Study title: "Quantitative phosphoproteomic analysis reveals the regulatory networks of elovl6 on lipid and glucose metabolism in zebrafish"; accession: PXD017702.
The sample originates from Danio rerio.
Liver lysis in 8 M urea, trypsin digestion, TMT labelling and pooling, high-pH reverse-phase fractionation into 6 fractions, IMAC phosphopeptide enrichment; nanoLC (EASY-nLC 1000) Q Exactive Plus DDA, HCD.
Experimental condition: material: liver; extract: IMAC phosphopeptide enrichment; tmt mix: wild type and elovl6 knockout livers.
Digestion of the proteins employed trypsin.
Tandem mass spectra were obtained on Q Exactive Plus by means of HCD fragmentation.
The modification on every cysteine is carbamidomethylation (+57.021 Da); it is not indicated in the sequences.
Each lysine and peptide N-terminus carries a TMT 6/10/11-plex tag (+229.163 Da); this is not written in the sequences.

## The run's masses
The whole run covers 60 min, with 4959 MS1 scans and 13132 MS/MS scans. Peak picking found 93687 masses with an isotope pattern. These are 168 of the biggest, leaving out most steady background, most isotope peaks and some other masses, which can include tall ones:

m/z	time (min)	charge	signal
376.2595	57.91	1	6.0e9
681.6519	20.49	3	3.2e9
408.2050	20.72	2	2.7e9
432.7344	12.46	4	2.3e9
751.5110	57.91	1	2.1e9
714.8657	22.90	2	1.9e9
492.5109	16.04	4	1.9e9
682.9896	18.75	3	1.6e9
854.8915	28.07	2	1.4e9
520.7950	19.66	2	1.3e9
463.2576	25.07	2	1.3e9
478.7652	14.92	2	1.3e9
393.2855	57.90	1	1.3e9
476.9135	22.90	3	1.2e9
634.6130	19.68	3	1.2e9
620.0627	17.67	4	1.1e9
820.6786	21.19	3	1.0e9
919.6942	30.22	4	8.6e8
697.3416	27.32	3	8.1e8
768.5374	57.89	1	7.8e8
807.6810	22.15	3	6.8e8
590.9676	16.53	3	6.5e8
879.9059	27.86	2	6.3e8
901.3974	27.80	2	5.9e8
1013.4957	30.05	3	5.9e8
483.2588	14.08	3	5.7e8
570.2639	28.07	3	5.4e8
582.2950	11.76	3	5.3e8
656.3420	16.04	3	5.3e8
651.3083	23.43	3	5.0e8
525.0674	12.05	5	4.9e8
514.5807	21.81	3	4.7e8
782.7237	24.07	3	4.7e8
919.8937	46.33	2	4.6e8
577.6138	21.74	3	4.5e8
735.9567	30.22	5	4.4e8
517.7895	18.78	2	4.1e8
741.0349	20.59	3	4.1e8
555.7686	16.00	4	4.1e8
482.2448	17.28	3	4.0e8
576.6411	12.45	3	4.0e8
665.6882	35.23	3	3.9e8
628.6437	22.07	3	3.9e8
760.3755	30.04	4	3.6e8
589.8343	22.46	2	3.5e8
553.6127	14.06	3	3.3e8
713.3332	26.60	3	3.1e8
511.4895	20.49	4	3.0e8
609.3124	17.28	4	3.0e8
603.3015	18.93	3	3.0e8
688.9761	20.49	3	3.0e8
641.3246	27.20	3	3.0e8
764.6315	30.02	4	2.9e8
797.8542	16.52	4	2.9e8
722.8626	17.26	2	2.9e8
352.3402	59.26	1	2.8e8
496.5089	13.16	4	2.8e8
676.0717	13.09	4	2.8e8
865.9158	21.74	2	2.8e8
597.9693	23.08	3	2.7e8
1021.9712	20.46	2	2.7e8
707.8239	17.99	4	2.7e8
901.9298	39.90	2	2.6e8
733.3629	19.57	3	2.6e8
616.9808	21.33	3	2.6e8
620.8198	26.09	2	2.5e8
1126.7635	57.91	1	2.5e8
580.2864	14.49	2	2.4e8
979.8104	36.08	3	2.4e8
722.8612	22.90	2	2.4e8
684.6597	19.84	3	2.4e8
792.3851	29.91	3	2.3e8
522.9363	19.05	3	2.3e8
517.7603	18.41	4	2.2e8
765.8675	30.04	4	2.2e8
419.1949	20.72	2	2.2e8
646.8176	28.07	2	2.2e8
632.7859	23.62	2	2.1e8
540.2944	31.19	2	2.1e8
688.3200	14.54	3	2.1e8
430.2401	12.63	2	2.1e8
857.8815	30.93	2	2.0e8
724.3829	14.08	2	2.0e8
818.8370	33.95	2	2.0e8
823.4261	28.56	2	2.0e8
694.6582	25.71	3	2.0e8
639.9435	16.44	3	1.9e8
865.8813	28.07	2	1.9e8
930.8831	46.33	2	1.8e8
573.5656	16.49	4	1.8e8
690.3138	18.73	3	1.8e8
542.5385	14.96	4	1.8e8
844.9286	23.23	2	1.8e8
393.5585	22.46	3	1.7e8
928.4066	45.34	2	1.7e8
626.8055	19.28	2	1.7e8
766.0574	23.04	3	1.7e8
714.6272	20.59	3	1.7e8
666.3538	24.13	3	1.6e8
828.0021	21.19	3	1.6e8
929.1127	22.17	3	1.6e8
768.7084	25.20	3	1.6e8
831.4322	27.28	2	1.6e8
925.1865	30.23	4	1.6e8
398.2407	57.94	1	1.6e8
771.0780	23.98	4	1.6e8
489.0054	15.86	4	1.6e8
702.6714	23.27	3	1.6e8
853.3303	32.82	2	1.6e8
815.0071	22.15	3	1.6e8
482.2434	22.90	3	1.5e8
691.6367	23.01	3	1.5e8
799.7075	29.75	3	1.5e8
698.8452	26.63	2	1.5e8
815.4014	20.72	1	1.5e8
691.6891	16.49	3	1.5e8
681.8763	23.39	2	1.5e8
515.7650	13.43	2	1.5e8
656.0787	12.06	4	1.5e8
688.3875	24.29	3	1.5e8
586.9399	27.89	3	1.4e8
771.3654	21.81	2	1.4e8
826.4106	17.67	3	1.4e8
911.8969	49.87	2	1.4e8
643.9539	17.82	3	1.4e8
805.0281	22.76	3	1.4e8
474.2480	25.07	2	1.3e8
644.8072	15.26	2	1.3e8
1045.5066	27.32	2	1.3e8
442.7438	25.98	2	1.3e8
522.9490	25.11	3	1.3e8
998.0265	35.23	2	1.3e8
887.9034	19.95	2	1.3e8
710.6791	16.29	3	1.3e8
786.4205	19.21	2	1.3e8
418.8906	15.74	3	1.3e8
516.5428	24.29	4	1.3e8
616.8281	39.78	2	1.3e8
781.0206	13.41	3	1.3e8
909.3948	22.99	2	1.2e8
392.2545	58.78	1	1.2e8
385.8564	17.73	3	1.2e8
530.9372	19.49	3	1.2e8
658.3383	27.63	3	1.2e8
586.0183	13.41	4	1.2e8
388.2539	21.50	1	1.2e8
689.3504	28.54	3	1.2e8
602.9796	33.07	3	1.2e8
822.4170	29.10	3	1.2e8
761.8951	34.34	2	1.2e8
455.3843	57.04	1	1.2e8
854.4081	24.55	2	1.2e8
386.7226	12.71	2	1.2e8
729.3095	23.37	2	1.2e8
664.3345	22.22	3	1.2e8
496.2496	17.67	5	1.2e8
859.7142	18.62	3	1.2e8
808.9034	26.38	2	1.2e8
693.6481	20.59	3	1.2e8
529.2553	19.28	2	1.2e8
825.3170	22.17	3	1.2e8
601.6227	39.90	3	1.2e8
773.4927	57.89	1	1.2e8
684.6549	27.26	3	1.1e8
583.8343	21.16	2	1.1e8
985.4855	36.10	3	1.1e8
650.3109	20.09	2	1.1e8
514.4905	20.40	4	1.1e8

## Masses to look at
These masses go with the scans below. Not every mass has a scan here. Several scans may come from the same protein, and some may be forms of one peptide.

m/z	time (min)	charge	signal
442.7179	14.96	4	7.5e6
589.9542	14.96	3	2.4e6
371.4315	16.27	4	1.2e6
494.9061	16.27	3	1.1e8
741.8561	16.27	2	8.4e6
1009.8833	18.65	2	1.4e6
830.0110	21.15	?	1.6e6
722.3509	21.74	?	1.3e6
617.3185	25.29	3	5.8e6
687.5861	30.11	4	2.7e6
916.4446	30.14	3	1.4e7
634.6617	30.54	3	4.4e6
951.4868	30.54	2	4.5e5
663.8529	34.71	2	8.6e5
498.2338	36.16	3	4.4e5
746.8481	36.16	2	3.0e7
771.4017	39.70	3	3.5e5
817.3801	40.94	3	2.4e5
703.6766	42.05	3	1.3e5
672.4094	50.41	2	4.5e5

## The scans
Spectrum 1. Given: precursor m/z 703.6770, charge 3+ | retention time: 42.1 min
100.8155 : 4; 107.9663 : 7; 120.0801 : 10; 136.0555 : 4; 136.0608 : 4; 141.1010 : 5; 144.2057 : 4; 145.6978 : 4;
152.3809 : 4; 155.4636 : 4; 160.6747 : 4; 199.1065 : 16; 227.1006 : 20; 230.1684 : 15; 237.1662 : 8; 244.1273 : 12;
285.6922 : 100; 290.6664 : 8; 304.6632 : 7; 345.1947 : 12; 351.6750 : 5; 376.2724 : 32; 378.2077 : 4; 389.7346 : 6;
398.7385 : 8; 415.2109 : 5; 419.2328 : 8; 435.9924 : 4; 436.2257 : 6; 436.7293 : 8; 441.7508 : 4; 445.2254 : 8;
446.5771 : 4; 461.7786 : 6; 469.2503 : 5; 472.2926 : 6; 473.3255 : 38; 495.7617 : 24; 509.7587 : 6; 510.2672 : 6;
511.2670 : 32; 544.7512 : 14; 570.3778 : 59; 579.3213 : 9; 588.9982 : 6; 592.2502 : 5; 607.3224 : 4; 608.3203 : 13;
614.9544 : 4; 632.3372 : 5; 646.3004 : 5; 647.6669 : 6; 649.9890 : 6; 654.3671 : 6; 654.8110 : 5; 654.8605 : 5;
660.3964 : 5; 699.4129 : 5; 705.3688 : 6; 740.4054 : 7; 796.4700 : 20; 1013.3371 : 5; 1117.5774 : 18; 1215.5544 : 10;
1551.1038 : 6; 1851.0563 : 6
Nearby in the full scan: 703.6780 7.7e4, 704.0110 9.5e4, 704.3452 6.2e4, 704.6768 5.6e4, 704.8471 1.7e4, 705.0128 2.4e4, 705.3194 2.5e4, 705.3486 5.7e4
Likeliest peptide: DPS[Phospho]PPPS[Phospho]FVPEPPK, probability 0.99
Source protein: Tight junction protein ZO-2a isoform X1 (tjp2a, A0A8M3B637)
Peak assignments:
- 120.0801: F immonium
- 199.1065: int. PE-CO
- 227.1006: int. PE
- 230.1684: cleaved tag
- 237.1662: y2++
- 285.6922: y3++
- 345.1947: b1
- 376.2724: y1
- 389.7346: y5-H2O++
- 398.7385: y5++
- 473.3255: y2
- 511.2670: b3-H3PO4
- 570.3778: y3
- 608.3203: b4-H3PO4
- 699.4129: y4
- 705.3688: b5-H3PO4
- 796.4700: y5
- 1215.5544: b9-H3PO4

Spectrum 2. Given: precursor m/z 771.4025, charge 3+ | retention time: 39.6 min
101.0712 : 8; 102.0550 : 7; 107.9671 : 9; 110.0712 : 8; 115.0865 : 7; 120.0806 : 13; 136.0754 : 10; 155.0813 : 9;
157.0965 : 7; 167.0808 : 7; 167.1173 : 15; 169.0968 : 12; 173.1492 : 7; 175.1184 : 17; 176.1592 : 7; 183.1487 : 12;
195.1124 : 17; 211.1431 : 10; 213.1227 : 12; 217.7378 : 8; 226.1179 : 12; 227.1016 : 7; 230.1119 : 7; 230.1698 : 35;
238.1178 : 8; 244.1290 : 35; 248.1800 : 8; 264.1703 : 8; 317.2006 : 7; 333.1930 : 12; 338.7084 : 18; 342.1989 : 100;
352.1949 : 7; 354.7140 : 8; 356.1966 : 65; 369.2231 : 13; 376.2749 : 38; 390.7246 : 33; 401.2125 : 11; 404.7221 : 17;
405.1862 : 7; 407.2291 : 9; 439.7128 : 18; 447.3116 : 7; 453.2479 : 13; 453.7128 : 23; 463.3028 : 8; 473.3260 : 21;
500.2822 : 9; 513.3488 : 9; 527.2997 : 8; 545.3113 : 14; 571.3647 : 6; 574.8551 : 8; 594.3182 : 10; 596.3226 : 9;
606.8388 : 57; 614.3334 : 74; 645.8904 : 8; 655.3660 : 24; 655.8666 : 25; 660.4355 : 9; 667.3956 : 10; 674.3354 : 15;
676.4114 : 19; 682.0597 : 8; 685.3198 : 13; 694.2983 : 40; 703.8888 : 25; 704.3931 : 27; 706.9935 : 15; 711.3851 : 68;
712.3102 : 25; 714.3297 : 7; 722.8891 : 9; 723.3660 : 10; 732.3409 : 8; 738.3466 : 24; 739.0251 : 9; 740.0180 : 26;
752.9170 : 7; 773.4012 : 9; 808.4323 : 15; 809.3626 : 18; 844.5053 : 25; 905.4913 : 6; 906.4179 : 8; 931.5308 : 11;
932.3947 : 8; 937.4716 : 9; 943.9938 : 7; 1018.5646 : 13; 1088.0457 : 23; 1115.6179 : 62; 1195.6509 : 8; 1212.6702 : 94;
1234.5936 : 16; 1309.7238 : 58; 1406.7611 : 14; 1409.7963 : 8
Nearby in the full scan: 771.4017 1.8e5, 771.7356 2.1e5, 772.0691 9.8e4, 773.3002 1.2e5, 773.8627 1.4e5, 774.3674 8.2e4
Likeliest peptide: SLDS[Phospho]PPPPPPSSPAPPLPPR, probability 0.95
Source protein: Arf-GAP with SH3 domain, ANK repeat and PH domain-containing protein 3 (unm_sa1614, A0A8M2BGM9)
Peak assignments:
- 167.1173: int. PP-CO
- 169.0968: int. PA
- 175.1184: y1
- 183.1487: int. PL-CO
- 195.1124: int. PP
- 211.1431: int. PL
- 230.1698: cleaved tag
- 317.2006: b1
- 338.7084: y6++
- 352.1949: y3-NH3
- 369.2231: y3
- 527.2997: b3-H2O
- 545.3113: b3
- 606.8388: y12++
- 614.3334: b4-H3PO4
- 655.3660: y13++
- 655.8666: y13++ isotope
- 676.4114: y6
- 694.2983: b4-H2O
- 703.8888: y14++
- 704.3931: y14++ isotope
- 711.3851: b5-H3PO4
- 712.3102: b4
- 808.4323: b6-H3PO4
- 809.3626: b5
- 844.5053: y8
- 905.4913: b7-H3PO4
- 906.4179: b6
- 931.5308: y9
- 1018.5646: y10
- 1115.6179: y11
- 1195.6509: y12-NH3
- 1212.6702: y12
- 1309.7238: y13

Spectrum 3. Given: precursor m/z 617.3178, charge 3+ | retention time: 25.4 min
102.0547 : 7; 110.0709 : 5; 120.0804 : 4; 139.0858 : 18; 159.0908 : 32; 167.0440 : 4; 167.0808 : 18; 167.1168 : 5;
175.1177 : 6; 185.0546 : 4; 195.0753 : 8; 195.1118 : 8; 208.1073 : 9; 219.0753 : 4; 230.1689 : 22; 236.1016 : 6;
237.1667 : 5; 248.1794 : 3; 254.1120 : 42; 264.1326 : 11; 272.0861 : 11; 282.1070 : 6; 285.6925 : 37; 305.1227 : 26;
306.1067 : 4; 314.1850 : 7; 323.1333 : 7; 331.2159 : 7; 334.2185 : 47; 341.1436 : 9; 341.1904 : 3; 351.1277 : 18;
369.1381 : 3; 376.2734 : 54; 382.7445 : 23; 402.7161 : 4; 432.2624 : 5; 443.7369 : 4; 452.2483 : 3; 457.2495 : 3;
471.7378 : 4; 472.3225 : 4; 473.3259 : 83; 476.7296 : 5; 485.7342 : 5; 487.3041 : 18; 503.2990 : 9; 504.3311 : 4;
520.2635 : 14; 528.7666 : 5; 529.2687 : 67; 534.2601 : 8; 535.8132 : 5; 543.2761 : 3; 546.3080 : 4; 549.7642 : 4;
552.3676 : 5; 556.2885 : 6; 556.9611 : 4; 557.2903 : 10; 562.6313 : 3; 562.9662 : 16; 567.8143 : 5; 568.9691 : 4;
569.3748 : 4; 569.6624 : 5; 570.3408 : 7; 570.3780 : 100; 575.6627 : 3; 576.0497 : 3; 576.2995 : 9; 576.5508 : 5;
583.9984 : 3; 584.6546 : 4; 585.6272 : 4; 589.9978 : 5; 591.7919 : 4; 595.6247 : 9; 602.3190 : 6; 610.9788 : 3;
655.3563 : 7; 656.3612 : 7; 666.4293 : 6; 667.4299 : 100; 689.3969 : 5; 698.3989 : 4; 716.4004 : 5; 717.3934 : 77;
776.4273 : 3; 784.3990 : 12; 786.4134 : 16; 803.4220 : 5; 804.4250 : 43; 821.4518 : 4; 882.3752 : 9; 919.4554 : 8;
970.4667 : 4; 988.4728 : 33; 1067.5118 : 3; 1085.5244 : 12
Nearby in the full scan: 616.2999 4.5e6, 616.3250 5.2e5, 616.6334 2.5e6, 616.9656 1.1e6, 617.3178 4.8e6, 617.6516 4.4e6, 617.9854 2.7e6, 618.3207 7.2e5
Likeliest peptide: TTADVSDS[Phospho]PPPPK, probability 0.99
Source protein: Aprataxin (aptx, P61799)
Peak assignments:
- 167.1168: int. PP-CO
- 195.1118: int. PP
- 230.1689: cleaved tag
- 237.1667: y2++
- 285.6925: y3++
- 331.2159: b1
- 334.2185: y4++
- 376.2734: y1
- 382.7445: y5++
- 432.2624: b2
- 473.3259: y2
- 503.2990: b3
- 552.3676: y3-H2O
- 567.8143: y9-H3PO4++
- 570.3780: y3
- 584.6546: prec-H3PO4+++
- 667.4299: y4
- 689.3969: a5
- 717.3934: b5
- 776.4273: a6
- 786.4134: b6-H2O
- 804.4250: b6
- 919.4554: b7
- 988.4728: b8-H3PO4
- 1085.5244: b9-H3PO4

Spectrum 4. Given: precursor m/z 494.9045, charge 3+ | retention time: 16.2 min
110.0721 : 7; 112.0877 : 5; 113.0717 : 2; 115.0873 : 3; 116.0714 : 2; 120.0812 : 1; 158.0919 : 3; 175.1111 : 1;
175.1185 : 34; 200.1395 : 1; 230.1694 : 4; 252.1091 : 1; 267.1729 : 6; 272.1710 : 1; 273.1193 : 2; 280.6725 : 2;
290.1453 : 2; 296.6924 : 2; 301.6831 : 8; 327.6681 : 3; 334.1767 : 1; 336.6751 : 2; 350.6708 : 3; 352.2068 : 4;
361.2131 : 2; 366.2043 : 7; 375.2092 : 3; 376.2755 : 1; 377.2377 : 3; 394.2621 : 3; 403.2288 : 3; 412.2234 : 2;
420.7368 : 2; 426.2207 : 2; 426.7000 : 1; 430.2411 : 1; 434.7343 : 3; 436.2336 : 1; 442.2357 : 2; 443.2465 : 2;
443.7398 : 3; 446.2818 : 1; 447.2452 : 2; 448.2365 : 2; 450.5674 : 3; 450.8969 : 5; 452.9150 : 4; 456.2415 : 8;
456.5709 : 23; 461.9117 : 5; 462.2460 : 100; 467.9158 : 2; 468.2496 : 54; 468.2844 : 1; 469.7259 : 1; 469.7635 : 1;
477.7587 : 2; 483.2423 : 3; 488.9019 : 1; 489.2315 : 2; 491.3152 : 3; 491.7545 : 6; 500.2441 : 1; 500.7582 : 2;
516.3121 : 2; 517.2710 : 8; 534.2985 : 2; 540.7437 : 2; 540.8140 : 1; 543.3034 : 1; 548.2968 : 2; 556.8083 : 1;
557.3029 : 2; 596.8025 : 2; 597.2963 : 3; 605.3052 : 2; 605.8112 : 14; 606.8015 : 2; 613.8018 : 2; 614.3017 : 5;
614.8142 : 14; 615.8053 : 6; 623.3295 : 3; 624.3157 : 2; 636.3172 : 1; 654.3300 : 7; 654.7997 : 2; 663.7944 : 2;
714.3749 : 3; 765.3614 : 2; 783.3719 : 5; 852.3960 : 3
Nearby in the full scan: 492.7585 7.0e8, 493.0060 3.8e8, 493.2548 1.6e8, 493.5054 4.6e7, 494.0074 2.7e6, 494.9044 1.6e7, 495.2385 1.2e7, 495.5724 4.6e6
Likeliest peptide: FRS[Phospho]EHNLDR, probability 0.99
Source protein: Tight junction protein ZO-2a isoform X1 (tjp2a, A0A8M3B637)
Peak assignments:
- 110.0721: H immonium
- 112.0877: R-NH3 immonium
- 120.0812: F immonium
- 158.0919: y1-NH3
- 175.1185: y1
- 230.1694: cleaved tag
- 252.1091: int. HN
- 267.1729: b2++
- 273.1193: y2-NH3
- 290.1453: y2
- 301.6831: b3-H3PO4++
- 327.6681: y5++
- 350.6708: b3++
- 366.2043: b4-H3PO4++
- 377.2377: b1
- 403.2288: y3
- 426.7000: y7-H3PO4++
- 434.7343: b5-H3PO4++
- 462.2460: prec-H3PO4+++
- 488.9019: prec-H2O+++
- 489.2315: prec-NH3+++
- 491.7545: b6-H3PO4++
- 500.2441: y4-NH3
- 516.3121: b2-NH3
- 517.2710: y4
- 540.7437: b6++
- 548.2968: b7-H3PO4++
- 605.8112: b8-H3PO4++
- 636.3172: y5-H2O
- 654.3300: y5
- 654.7997: b8++
- 765.3614: y6-H2O
- 783.3719: y6
- 852.3960: y7-H3PO4

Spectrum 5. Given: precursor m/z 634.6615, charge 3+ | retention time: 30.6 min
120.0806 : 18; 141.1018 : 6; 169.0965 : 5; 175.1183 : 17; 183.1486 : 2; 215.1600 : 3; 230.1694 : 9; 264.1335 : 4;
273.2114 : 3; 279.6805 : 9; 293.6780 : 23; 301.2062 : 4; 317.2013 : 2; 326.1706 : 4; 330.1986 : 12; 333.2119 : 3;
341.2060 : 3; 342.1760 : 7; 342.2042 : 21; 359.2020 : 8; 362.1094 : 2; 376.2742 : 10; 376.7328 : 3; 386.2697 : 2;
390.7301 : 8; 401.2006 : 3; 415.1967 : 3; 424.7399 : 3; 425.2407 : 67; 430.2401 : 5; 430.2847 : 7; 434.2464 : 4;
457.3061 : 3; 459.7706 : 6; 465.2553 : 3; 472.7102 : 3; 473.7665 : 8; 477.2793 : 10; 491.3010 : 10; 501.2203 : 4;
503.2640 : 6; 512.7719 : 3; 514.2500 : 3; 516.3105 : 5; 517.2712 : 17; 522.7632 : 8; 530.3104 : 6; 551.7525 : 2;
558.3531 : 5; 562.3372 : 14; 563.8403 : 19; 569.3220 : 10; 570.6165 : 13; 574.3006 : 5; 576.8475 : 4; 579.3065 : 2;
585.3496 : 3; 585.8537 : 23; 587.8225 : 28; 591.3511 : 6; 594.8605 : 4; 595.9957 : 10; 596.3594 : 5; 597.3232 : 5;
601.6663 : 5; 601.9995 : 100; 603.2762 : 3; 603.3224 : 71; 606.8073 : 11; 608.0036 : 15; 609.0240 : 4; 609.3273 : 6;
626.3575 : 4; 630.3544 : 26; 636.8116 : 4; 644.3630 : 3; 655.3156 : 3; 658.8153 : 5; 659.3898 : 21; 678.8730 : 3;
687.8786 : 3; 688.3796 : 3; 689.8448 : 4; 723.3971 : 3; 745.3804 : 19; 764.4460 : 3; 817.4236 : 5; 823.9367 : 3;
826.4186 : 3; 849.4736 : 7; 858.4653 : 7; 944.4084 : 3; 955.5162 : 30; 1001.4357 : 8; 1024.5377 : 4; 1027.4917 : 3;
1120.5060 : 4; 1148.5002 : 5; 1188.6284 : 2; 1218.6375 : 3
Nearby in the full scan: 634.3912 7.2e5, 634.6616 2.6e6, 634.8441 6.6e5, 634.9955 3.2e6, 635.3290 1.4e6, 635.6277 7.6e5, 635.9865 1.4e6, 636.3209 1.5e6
Likeliest peptide: RAEPPS[Phospho]PLDISAPSR, probability 0.99
Source protein: Septin 9a isoform 2 (septin9a, A0AB13ABE0)
Peak assignments:
- 141.1018: int. AP-CO
- 169.0965: int. AP
- 175.1183: y1
- 230.1694: cleaved tag
- 293.6780: b3++
- 326.1706: int. PLD
- 342.1760: y3-NH3
- 342.2042: b4++
- 359.2020: y3
- 362.1094: int. PPS[Phospho]
- 386.2697: b1
- 390.7301: b5++
- 425.2407: b6-H3PO4++
- 430.2401: y4
- 457.3061: b2
- 473.7665: b7-H3PO4++
- 512.7719: y10-H3PO4++
- 517.2712: y5
- 530.3104: b8-H3PO4++
- 558.3531: a3
- 569.3220: b3-NH3
- 587.8225: b9-H3PO4++
- 597.3232: int. PLDISA
- 601.9995: prec-H3PO4+++
- 630.3544: y6
- 636.8116: b9++
- 644.3630: b10-H3PO4++
- 658.8153: y12++
- 687.8786: b11-H3PO4++
- 688.3796: b11-H3PO4++ isotope
- 723.3971: b12-H3PO4++
- 745.3804: y7
- 849.4736: b6-H3PO4
- 858.4653: y8
- 955.5162: y9
- 1024.5377: y10-H3PO4
- 1218.6375: y12-H3PO4

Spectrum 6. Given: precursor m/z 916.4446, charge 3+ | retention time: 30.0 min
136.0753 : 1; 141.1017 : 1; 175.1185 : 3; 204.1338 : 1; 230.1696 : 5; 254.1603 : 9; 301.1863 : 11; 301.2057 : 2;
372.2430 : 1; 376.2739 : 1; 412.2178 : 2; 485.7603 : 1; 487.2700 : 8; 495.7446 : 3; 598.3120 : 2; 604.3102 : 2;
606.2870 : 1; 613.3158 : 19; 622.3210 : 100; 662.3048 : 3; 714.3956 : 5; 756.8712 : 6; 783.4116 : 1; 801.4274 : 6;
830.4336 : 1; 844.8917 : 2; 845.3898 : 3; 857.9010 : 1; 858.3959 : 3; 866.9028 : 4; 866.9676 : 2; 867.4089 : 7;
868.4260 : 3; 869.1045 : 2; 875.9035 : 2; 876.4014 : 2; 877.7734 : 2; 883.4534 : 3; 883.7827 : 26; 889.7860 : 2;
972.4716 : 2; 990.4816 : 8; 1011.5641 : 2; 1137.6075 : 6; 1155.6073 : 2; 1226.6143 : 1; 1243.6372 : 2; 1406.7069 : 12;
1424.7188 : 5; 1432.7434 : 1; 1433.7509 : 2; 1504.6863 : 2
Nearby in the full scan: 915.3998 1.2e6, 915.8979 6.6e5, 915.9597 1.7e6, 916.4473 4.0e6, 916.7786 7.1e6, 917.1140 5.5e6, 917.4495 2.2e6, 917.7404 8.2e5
Likeliest peptide: AADQVSPLGS[Phospho]PGDPRPPVSSSSSSR, probability 0.90
Source protein: TOM1-like protein 2 (tom1l2a, E7FC90)
Peak assignments:
- 175.1185: y1
- 230.1696: cleaved tag
- 254.1603: int. PR
- 301.2057: b1
- 372.2430: b2
- 412.2178: int. QVSP
- 487.2700: b3
- 495.7446: y10++
- 613.3158: y12-H2O++
- 622.3210: y12++
- 714.3956: b5
- 756.8712: y15++
- 783.4116: b6-H2O
- 801.4274: b6
- 830.4336: b15-H3PO4++
- 876.4014: y9-NH3
- 883.7827: prec-H3PO4+++
- 972.4716: y10-H2O
- 990.4816: y10
- 1011.5641: b8
- 1137.6075: b10-H3PO4
- 1226.6143: y12-NH3
- 1243.6372: y12
- 1406.7069: b13-H3PO4
- 1504.6863: b13

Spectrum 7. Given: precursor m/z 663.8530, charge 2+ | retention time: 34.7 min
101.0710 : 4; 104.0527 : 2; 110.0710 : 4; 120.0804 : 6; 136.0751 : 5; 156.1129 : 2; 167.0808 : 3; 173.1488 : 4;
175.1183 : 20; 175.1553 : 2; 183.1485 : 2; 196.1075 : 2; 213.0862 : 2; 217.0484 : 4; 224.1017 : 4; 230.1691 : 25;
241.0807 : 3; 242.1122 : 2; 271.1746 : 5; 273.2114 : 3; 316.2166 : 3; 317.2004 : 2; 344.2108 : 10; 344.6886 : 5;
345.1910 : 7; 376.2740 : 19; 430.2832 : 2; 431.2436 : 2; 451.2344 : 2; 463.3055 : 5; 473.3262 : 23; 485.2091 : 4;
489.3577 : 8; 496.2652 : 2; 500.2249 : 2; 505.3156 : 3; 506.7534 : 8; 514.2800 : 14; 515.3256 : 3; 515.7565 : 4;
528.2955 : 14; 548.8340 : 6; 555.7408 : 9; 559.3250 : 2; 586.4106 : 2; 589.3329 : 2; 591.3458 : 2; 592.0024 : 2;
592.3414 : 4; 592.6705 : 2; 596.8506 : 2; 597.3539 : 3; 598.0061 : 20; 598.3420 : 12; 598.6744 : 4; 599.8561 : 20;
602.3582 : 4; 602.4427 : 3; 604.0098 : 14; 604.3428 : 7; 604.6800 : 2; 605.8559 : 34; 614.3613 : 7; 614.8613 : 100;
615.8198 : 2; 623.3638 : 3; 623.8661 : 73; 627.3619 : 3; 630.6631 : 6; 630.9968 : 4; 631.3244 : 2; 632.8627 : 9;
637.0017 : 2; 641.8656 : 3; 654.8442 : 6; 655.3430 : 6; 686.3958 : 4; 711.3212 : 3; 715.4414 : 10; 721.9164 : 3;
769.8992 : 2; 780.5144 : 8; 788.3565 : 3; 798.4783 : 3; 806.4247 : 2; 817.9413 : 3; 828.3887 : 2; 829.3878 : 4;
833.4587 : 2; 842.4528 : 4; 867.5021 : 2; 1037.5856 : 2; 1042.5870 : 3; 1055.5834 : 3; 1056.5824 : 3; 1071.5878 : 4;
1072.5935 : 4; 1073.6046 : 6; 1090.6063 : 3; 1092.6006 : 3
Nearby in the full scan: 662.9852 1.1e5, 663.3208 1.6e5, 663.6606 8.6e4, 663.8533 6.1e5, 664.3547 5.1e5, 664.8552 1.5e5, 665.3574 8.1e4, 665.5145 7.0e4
Likeliest peptide: NST[Phospho]LSQVLR, probability 0.98
Source protein: Protein FAM114A2 (fam114a2, A0AC58IBG8)
Peak assignments:
- 101.0710: Q immonium
- 175.1183: y1
- 230.1691: cleaved tag
- 271.1746: y2-NH3
- 316.2166: a1
- 344.2108: b1
- 431.2436: b2
- 514.2800: b3-H3PO4
- 515.3256: y4
- 602.3582: y5
- 614.8613: prec-H3PO4++
- 627.3619: b4-H3PO4
- 654.8442: prec-H2O++
- 655.3430: prec-H2O++ isotope
- 715.4414: y6
- 798.4783: y7-H3PO4
- 842.4528: b6-H3PO4

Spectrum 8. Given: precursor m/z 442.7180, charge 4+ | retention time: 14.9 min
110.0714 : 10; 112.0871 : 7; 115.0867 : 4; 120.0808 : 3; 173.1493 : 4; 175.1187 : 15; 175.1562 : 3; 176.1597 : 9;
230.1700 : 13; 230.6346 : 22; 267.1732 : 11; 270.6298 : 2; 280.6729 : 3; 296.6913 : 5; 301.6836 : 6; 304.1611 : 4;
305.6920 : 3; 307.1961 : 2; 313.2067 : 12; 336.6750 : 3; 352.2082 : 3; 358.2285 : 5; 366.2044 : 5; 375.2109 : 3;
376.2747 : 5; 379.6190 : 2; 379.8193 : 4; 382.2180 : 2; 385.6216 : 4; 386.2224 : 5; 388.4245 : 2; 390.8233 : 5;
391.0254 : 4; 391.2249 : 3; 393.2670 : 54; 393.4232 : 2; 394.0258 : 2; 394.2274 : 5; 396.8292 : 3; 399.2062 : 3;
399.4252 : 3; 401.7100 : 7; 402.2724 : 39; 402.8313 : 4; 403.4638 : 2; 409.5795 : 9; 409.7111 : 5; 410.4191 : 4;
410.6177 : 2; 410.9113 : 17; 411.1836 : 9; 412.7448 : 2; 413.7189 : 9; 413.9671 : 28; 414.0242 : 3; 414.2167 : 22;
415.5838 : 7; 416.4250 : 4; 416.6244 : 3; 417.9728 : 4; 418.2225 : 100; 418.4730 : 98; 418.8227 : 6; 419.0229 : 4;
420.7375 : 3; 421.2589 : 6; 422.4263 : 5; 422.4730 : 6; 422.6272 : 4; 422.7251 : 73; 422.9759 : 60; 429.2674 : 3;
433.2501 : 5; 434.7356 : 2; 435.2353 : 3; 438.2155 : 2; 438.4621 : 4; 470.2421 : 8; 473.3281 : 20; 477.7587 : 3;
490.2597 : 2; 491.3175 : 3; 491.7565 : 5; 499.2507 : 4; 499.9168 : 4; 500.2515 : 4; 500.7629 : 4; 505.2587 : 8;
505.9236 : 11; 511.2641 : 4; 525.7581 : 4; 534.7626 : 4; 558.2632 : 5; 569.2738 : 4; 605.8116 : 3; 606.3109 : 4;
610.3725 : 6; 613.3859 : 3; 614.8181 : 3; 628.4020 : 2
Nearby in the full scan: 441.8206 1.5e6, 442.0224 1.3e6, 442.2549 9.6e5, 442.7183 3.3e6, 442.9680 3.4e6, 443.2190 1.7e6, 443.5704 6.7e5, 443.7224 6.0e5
Relative to scan 4, this peptide measures about 285.15 Da heavier. Shared peaks include that scan's b2++ and y1. Moved by the same mass, divided by the ion's charge: scan 4's y5++ to 470.2421 (y7++ here).
Likeliest peptide: FRS[Phospho]EHNLDRER, probability 0.99
Source protein: Tight junction protein ZO-2a isoform X1 (tjp2a, A0A8M3B637)
Peak assignments:
- 110.0714: H immonium
- 112.0871: R-NH3 immonium
- 120.0808: F immonium
- 175.1187: y1
- 230.1700: cleaved tag
- 230.6346: y3++
- 267.1732: b2++
- 301.6836: b3-H3PO4++
- 304.1611: y2
- 366.2044: b4-H3PO4++
- 401.7100: y6++
- 418.2225: prec-H3PO4++++
- 418.4730: prec-H3PO4++++ isotope
- 434.7356: b5-H3PO4++
- 438.2155: prec-H2O++++
- 438.4621: prec-NH3++++
- 470.2421: y7++
- 491.7565: b6-H3PO4++
- 525.7581: y8-H2O++
- 534.7626: y8++
- 558.2632: y4-NH3
- 569.2738: y9-H3PO4++
- 605.8116: b8-H3PO4++
- 606.3109: b8-H3PO4++ isotope

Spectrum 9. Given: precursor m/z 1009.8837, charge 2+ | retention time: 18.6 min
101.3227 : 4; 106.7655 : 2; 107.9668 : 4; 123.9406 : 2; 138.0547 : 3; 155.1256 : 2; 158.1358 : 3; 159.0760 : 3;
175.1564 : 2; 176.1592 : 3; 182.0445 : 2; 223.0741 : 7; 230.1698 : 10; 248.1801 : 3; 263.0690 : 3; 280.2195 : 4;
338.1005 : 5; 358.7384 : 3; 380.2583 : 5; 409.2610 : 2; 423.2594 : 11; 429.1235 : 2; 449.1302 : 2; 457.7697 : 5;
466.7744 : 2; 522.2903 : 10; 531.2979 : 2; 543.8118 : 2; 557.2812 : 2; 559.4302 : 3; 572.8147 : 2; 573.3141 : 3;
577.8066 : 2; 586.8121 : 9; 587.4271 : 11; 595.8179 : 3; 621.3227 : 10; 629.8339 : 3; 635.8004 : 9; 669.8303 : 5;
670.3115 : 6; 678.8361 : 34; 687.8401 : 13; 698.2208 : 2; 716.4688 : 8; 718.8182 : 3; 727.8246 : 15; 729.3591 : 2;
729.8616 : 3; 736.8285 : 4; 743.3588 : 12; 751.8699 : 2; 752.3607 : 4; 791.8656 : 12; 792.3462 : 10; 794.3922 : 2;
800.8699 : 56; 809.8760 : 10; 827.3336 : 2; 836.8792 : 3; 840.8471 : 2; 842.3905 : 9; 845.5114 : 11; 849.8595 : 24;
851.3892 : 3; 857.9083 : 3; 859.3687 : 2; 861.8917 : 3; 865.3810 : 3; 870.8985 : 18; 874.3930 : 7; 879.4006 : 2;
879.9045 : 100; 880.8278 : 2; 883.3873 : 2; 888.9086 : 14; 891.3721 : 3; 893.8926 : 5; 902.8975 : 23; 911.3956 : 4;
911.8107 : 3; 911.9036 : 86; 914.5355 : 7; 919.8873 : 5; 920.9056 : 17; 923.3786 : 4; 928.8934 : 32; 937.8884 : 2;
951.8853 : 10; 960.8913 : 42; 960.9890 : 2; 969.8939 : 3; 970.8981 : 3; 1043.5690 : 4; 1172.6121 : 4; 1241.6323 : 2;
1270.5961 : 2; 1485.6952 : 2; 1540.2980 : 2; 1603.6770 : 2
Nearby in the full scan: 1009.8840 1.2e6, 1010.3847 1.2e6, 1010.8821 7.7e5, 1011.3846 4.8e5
Likeliest peptide: no peptide assigned

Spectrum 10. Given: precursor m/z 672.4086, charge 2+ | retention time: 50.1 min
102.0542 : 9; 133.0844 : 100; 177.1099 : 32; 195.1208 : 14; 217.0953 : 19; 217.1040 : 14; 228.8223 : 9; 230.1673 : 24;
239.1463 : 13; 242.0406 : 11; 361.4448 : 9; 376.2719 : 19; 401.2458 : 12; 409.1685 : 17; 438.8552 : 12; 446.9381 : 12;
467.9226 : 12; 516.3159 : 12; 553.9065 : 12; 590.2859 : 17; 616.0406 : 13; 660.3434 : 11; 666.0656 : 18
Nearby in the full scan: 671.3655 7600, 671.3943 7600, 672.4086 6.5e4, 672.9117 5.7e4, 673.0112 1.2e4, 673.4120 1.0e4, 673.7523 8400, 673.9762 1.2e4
Likeliest peptide: none found

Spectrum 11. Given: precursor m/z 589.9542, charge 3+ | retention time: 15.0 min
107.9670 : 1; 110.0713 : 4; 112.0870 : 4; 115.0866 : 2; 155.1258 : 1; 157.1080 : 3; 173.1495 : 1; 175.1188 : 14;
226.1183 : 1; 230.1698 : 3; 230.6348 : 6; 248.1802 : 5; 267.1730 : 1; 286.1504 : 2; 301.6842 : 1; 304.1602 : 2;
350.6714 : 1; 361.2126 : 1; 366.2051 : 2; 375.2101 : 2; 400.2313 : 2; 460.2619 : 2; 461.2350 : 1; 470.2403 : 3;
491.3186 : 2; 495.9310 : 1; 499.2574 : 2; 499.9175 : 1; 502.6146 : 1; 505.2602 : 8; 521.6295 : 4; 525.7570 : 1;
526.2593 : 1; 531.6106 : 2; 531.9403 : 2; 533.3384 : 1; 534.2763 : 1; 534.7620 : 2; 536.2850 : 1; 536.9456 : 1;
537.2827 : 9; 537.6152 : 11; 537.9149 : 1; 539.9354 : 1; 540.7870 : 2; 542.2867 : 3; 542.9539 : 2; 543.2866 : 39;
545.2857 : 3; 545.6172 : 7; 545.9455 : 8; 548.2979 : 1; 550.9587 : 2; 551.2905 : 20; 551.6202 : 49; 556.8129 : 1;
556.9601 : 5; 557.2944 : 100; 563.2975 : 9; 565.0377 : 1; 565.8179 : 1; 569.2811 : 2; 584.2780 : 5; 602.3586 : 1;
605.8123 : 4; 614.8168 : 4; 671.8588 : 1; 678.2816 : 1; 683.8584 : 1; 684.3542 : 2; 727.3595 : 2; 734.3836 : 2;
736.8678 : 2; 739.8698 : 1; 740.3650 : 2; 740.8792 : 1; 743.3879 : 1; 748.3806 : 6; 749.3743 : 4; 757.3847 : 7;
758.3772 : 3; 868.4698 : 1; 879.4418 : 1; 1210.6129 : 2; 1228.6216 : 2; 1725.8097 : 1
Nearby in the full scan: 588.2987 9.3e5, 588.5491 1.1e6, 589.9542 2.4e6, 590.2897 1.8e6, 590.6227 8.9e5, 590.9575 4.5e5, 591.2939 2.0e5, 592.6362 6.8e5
The same neutral mass as scan 8, at another charge and at about the same time. Shared peaks include that scan's b2++, y1, y2, y3++, y7++ and y8++.
Likeliest peptide: FRS[Phospho]EHNLDRER, probability 0.99
Source protein: Tight junction protein ZO-2a isoform X1 (tjp2a, A0A8M3B637)
Peak assignments:
- 110.0713: H immonium
- 112.0870: R-NH3 immonium
- 157.1080: y1-H2O
- 175.1188: y1
- 230.1698: cleaved tag
- 230.6348: y3++
- 267.1730: b2++
- 286.1504: y2-H2O
- 301.6842: b3-H3PO4++
- 304.1602: y2
- 350.6714: b3++
- 366.2051: b4-H3PO4++
- 460.2619: y3
- 461.2350: y7-H2O++
- 470.2403: y7++
- 499.2574: int. NLDR
- 525.7570: y8-H2O++
- 533.3384: b2
- 534.7620: y8++
- 548.2979: b7-H3PO4++
- 557.2944: prec-H3PO4+++
- 584.2780: prec-NH3+++
- 602.3586: b3-H3PO4
- 605.8123: b8-H3PO4++
- 683.8584: b9-H3PO4++
- 748.3806: b10-H3PO4++
- 1210.6129: b8-H3PO4

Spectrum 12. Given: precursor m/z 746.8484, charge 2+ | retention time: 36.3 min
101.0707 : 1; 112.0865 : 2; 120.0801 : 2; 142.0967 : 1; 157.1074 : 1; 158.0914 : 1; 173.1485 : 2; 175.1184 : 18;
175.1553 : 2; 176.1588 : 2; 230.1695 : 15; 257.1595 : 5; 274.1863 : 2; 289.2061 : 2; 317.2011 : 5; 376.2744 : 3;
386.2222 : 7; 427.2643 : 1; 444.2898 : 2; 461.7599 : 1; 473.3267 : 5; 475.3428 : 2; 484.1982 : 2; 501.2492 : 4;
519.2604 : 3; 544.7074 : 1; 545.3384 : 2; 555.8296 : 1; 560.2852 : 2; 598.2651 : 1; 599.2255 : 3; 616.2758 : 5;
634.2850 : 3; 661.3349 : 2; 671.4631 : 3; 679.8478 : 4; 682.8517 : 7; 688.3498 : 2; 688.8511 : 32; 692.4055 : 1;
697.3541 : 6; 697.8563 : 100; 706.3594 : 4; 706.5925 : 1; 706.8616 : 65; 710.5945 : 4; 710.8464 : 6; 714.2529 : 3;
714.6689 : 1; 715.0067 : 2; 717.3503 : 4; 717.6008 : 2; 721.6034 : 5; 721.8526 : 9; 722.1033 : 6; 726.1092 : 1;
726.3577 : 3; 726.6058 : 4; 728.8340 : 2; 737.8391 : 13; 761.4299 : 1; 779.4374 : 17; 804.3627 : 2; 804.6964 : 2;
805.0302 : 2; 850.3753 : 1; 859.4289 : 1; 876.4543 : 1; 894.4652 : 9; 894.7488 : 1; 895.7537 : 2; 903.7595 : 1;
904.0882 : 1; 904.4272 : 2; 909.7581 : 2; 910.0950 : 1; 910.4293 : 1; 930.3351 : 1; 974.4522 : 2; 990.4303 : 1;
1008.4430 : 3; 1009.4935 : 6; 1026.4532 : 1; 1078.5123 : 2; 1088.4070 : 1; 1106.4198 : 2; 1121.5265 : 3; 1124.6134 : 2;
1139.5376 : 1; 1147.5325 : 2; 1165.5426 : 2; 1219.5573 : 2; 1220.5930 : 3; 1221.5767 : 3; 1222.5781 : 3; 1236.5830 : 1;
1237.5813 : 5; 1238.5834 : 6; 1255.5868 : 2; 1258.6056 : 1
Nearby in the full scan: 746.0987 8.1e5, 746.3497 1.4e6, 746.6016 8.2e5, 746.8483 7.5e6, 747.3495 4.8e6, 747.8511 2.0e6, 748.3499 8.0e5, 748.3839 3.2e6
Likeliest peptide: SS[Phospho]DDSFTGLVR, probability 0.98
Source protein: LLGL scribble cell polarity complex component 2 (llgl2, Q7SZE3)
Peak assignments:
- 112.0865: R-NH3 immonium
- 120.0801: F immonium
- 157.1074: y1-H2O
- 158.0914: y1-NH3
- 175.1184: y1
- 230.1695: cleaved tag
- 257.1595: y2-NH3
- 274.1863: y2
- 289.2061: a1
- 317.2011: b1
- 386.2222: b2-H3PO4
- 427.2643: y4-NH3
- 444.2898: y4
- 484.1982: b2
- 501.2492: b3-H3PO4
- 545.3384: y5
- 599.2255: b3
- 616.2758: b4-H3PO4
- 692.4055: y6
- 697.8563: prec-H3PO4++
- 714.2529: b4
- 737.8391: prec-H2O++
- 761.4299: y7-H2O
- 779.4374: y7
- 850.3753: b6-H3PO4
- 876.4543: y8-H2O
- 894.4652: y8
- 930.3351: b6-H2O
- 1008.4430: b8-H3PO4
- 1009.4935: y9
- 1078.5123: y10-H3PO4
- 1088.4070: b8-H2O
- 1106.4198: b8
- 1121.5265: b9-H3PO4
- 1220.5930: b10-H3PO4

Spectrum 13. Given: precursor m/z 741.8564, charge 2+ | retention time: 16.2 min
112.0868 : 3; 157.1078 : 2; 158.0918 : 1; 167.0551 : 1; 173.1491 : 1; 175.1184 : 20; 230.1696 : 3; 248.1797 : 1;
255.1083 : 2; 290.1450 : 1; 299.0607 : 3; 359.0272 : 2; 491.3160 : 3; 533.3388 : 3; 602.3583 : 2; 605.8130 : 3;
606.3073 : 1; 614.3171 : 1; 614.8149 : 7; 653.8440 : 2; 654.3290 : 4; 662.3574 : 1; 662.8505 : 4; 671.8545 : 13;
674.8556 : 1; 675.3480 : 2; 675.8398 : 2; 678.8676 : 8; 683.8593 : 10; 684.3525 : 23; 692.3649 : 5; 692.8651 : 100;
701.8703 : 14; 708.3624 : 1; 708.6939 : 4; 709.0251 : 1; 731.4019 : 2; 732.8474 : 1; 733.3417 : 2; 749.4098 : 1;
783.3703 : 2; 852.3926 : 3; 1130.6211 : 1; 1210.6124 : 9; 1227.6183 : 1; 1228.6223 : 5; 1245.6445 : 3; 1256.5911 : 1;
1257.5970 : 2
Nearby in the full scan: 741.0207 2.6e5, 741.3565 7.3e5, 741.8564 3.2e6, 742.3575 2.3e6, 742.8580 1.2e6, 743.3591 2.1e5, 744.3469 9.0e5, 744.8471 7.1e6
The same neutral mass as scan 4, at another charge and at about the same time. The peaks in common include scan 4's y1, y2, y5 and y6.
Likeliest peptide: FRS[Phospho]EHNLDR, probability 0.99
Source protein: Tight junction protein ZO-2a isoform X1 (tjp2a, A0A8M3B637)
Peak assignments:
- 112.0868: R-NH3 immonium
- 157.1078: y1-H2O
- 158.0918: y1-NH3
- 175.1184: y1
- 230.1696: cleaved tag
- 290.1450: y2
- 533.3388: b2
- 602.3583: b3-H3PO4
- 605.8130: b8-H3PO4++
- 654.3290: y5
- 692.8651: prec-H3PO4++
- 731.4019: b4-H3PO4
- 732.8474: prec-H2O++
- 733.3417: prec-NH3++
- 783.3703: y6
- 852.3926: y7-H3PO4
- 1210.6124: b8-H3PO4

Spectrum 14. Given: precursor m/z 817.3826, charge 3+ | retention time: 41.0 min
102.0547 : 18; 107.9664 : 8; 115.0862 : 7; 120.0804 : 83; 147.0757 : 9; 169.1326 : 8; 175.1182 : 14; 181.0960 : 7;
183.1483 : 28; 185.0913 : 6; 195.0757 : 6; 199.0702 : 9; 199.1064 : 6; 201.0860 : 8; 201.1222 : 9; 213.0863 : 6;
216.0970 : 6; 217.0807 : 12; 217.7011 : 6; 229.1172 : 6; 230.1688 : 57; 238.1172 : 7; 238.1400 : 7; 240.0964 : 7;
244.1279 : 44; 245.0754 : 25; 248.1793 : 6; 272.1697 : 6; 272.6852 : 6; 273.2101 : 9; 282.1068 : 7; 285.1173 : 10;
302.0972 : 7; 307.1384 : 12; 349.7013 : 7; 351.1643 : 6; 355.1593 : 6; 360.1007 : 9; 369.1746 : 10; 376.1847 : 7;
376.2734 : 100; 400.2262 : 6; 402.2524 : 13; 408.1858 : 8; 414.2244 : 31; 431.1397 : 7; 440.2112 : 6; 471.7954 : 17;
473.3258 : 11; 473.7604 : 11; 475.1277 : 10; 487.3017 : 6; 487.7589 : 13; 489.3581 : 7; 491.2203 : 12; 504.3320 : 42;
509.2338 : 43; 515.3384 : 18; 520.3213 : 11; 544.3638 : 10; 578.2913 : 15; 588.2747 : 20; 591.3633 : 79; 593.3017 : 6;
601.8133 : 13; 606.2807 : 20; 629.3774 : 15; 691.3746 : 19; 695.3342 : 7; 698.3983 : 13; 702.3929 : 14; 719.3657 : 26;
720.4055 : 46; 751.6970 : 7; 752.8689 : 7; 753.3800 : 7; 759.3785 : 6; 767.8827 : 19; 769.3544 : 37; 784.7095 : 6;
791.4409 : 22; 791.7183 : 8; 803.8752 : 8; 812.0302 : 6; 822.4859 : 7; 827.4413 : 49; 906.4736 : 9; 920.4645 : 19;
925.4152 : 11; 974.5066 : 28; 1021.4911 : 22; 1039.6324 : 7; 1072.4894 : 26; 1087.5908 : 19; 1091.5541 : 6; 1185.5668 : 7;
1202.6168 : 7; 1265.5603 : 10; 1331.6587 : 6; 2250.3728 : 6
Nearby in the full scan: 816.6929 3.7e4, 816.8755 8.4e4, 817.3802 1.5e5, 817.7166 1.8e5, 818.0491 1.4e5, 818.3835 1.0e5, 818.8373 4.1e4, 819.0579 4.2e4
Likeliest peptide: ATINS[Phospho]Q[Deamidated]FLDEDDAESQK, probability 0.90
Source protein: Sodium-coupled neutral amino acid transporter 4 isoform X1 (slc38a4, A0AC58J6E0)
Peak assignments:
- 102.0547: E immonium
- 120.0804: F immonium
- 199.0702: int. ES-H2O
- 201.0860: int. AE
- 201.1222: int. LD-CO
- 216.0970: int. SQ
- 217.0807: int. ES
- 229.1172: int. LD
- 230.1688: cleaved tag
- 245.0754: int. DE
- 273.2101: a1
- 302.0972: int. DDA
- 360.1007: int. DED
- 376.1847: int. FLD
- 376.2734: y1
- 402.2524: b2
- 431.1397: int. EDDA
- 475.1277: int. DEDD
- 487.3017: y2-NH3
- 504.3320: y2
- 515.3384: b3
- 591.3633: y3
- 629.3774: b4
- 698.3983: b5-H3PO4
- 702.3929: y4-H2O
- 720.4055: y4
- 791.4409: y5
- 827.4413: b6-H3PO4
- 906.4736: y6
- 925.4152: b6
- 974.5066: b7-H3PO4
- 1021.4911: y7
- 1072.4894: b7
- 1087.5908: b8-H3PO4
- 1185.5668: b8
- 1202.6168: b9-H3PO4
- 1265.5603: y9
- 1331.6587: b10-H3PO4

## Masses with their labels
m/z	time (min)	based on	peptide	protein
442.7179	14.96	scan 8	FRS[Phospho]EHNLDRER	tjp2a
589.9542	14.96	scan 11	FRS[Phospho]EHNLDRER	tjp2a
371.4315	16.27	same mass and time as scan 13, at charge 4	FRS[Phospho]EHNLDR	tjp2a
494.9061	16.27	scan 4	FRS[Phospho]EHNLDR	tjp2a
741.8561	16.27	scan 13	FRS[Phospho]EHNLDR	tjp2a
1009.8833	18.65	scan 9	unknown	-
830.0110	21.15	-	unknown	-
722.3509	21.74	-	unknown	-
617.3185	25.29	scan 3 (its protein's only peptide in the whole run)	TTADVSDS[Phospho]PPPPK	aptx (rests on one peptide)
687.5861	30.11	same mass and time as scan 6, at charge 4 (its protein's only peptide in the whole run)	AADQVSPLGS[Phospho]PGDPRPPVSSSSSSR	tom1l2a (rests on one peptide)
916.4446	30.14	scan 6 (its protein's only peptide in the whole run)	AADQVSPLGS[Phospho]PGDPRPPVSSSSSSR	tom1l2a (rests on one peptide)
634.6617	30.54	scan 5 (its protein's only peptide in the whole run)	RAEPPS[Phospho]PLDISAPSR	septin9a (rests on one peptide)
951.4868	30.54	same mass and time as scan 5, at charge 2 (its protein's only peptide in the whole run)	RAEPPS[Phospho]PLDISAPSR	septin9a (rests on one peptide)
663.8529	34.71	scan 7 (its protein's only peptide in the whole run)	NST[Phospho]LSQVLR	fam114a2 (rests on one peptide)
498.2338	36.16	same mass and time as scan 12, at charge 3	SS[Phospho]DDSFTGLVR	llgl2
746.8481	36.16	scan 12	SS[Phospho]DDSFTGLVR	llgl2
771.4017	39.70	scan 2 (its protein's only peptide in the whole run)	SLDS[Phospho]PPPPPPSSPAPPLPPR	Arf-GAP with SH3 domain, ANK repeat and PH domain-containing protein 3 (A0A8M2BGM9) (rests on one peptide)
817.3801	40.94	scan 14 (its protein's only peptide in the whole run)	ATINS[Phospho]Q[Deamidated]FLDEDDAESQK	slc38a4 (rests on one peptide)
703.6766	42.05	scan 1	DPS[Phospho]PPPS[Phospho]FVPEPPK	tjp2a
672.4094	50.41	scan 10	unknown	-

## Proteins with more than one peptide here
- Scans 1, 4, 8, 11 and 13: 3 peptides of Tight junction protein ZO-2a isoform X1 (tjp2a, A0A8M3B637). These scans cover residues 314-324 and 1091-1104 of its 1280 residues.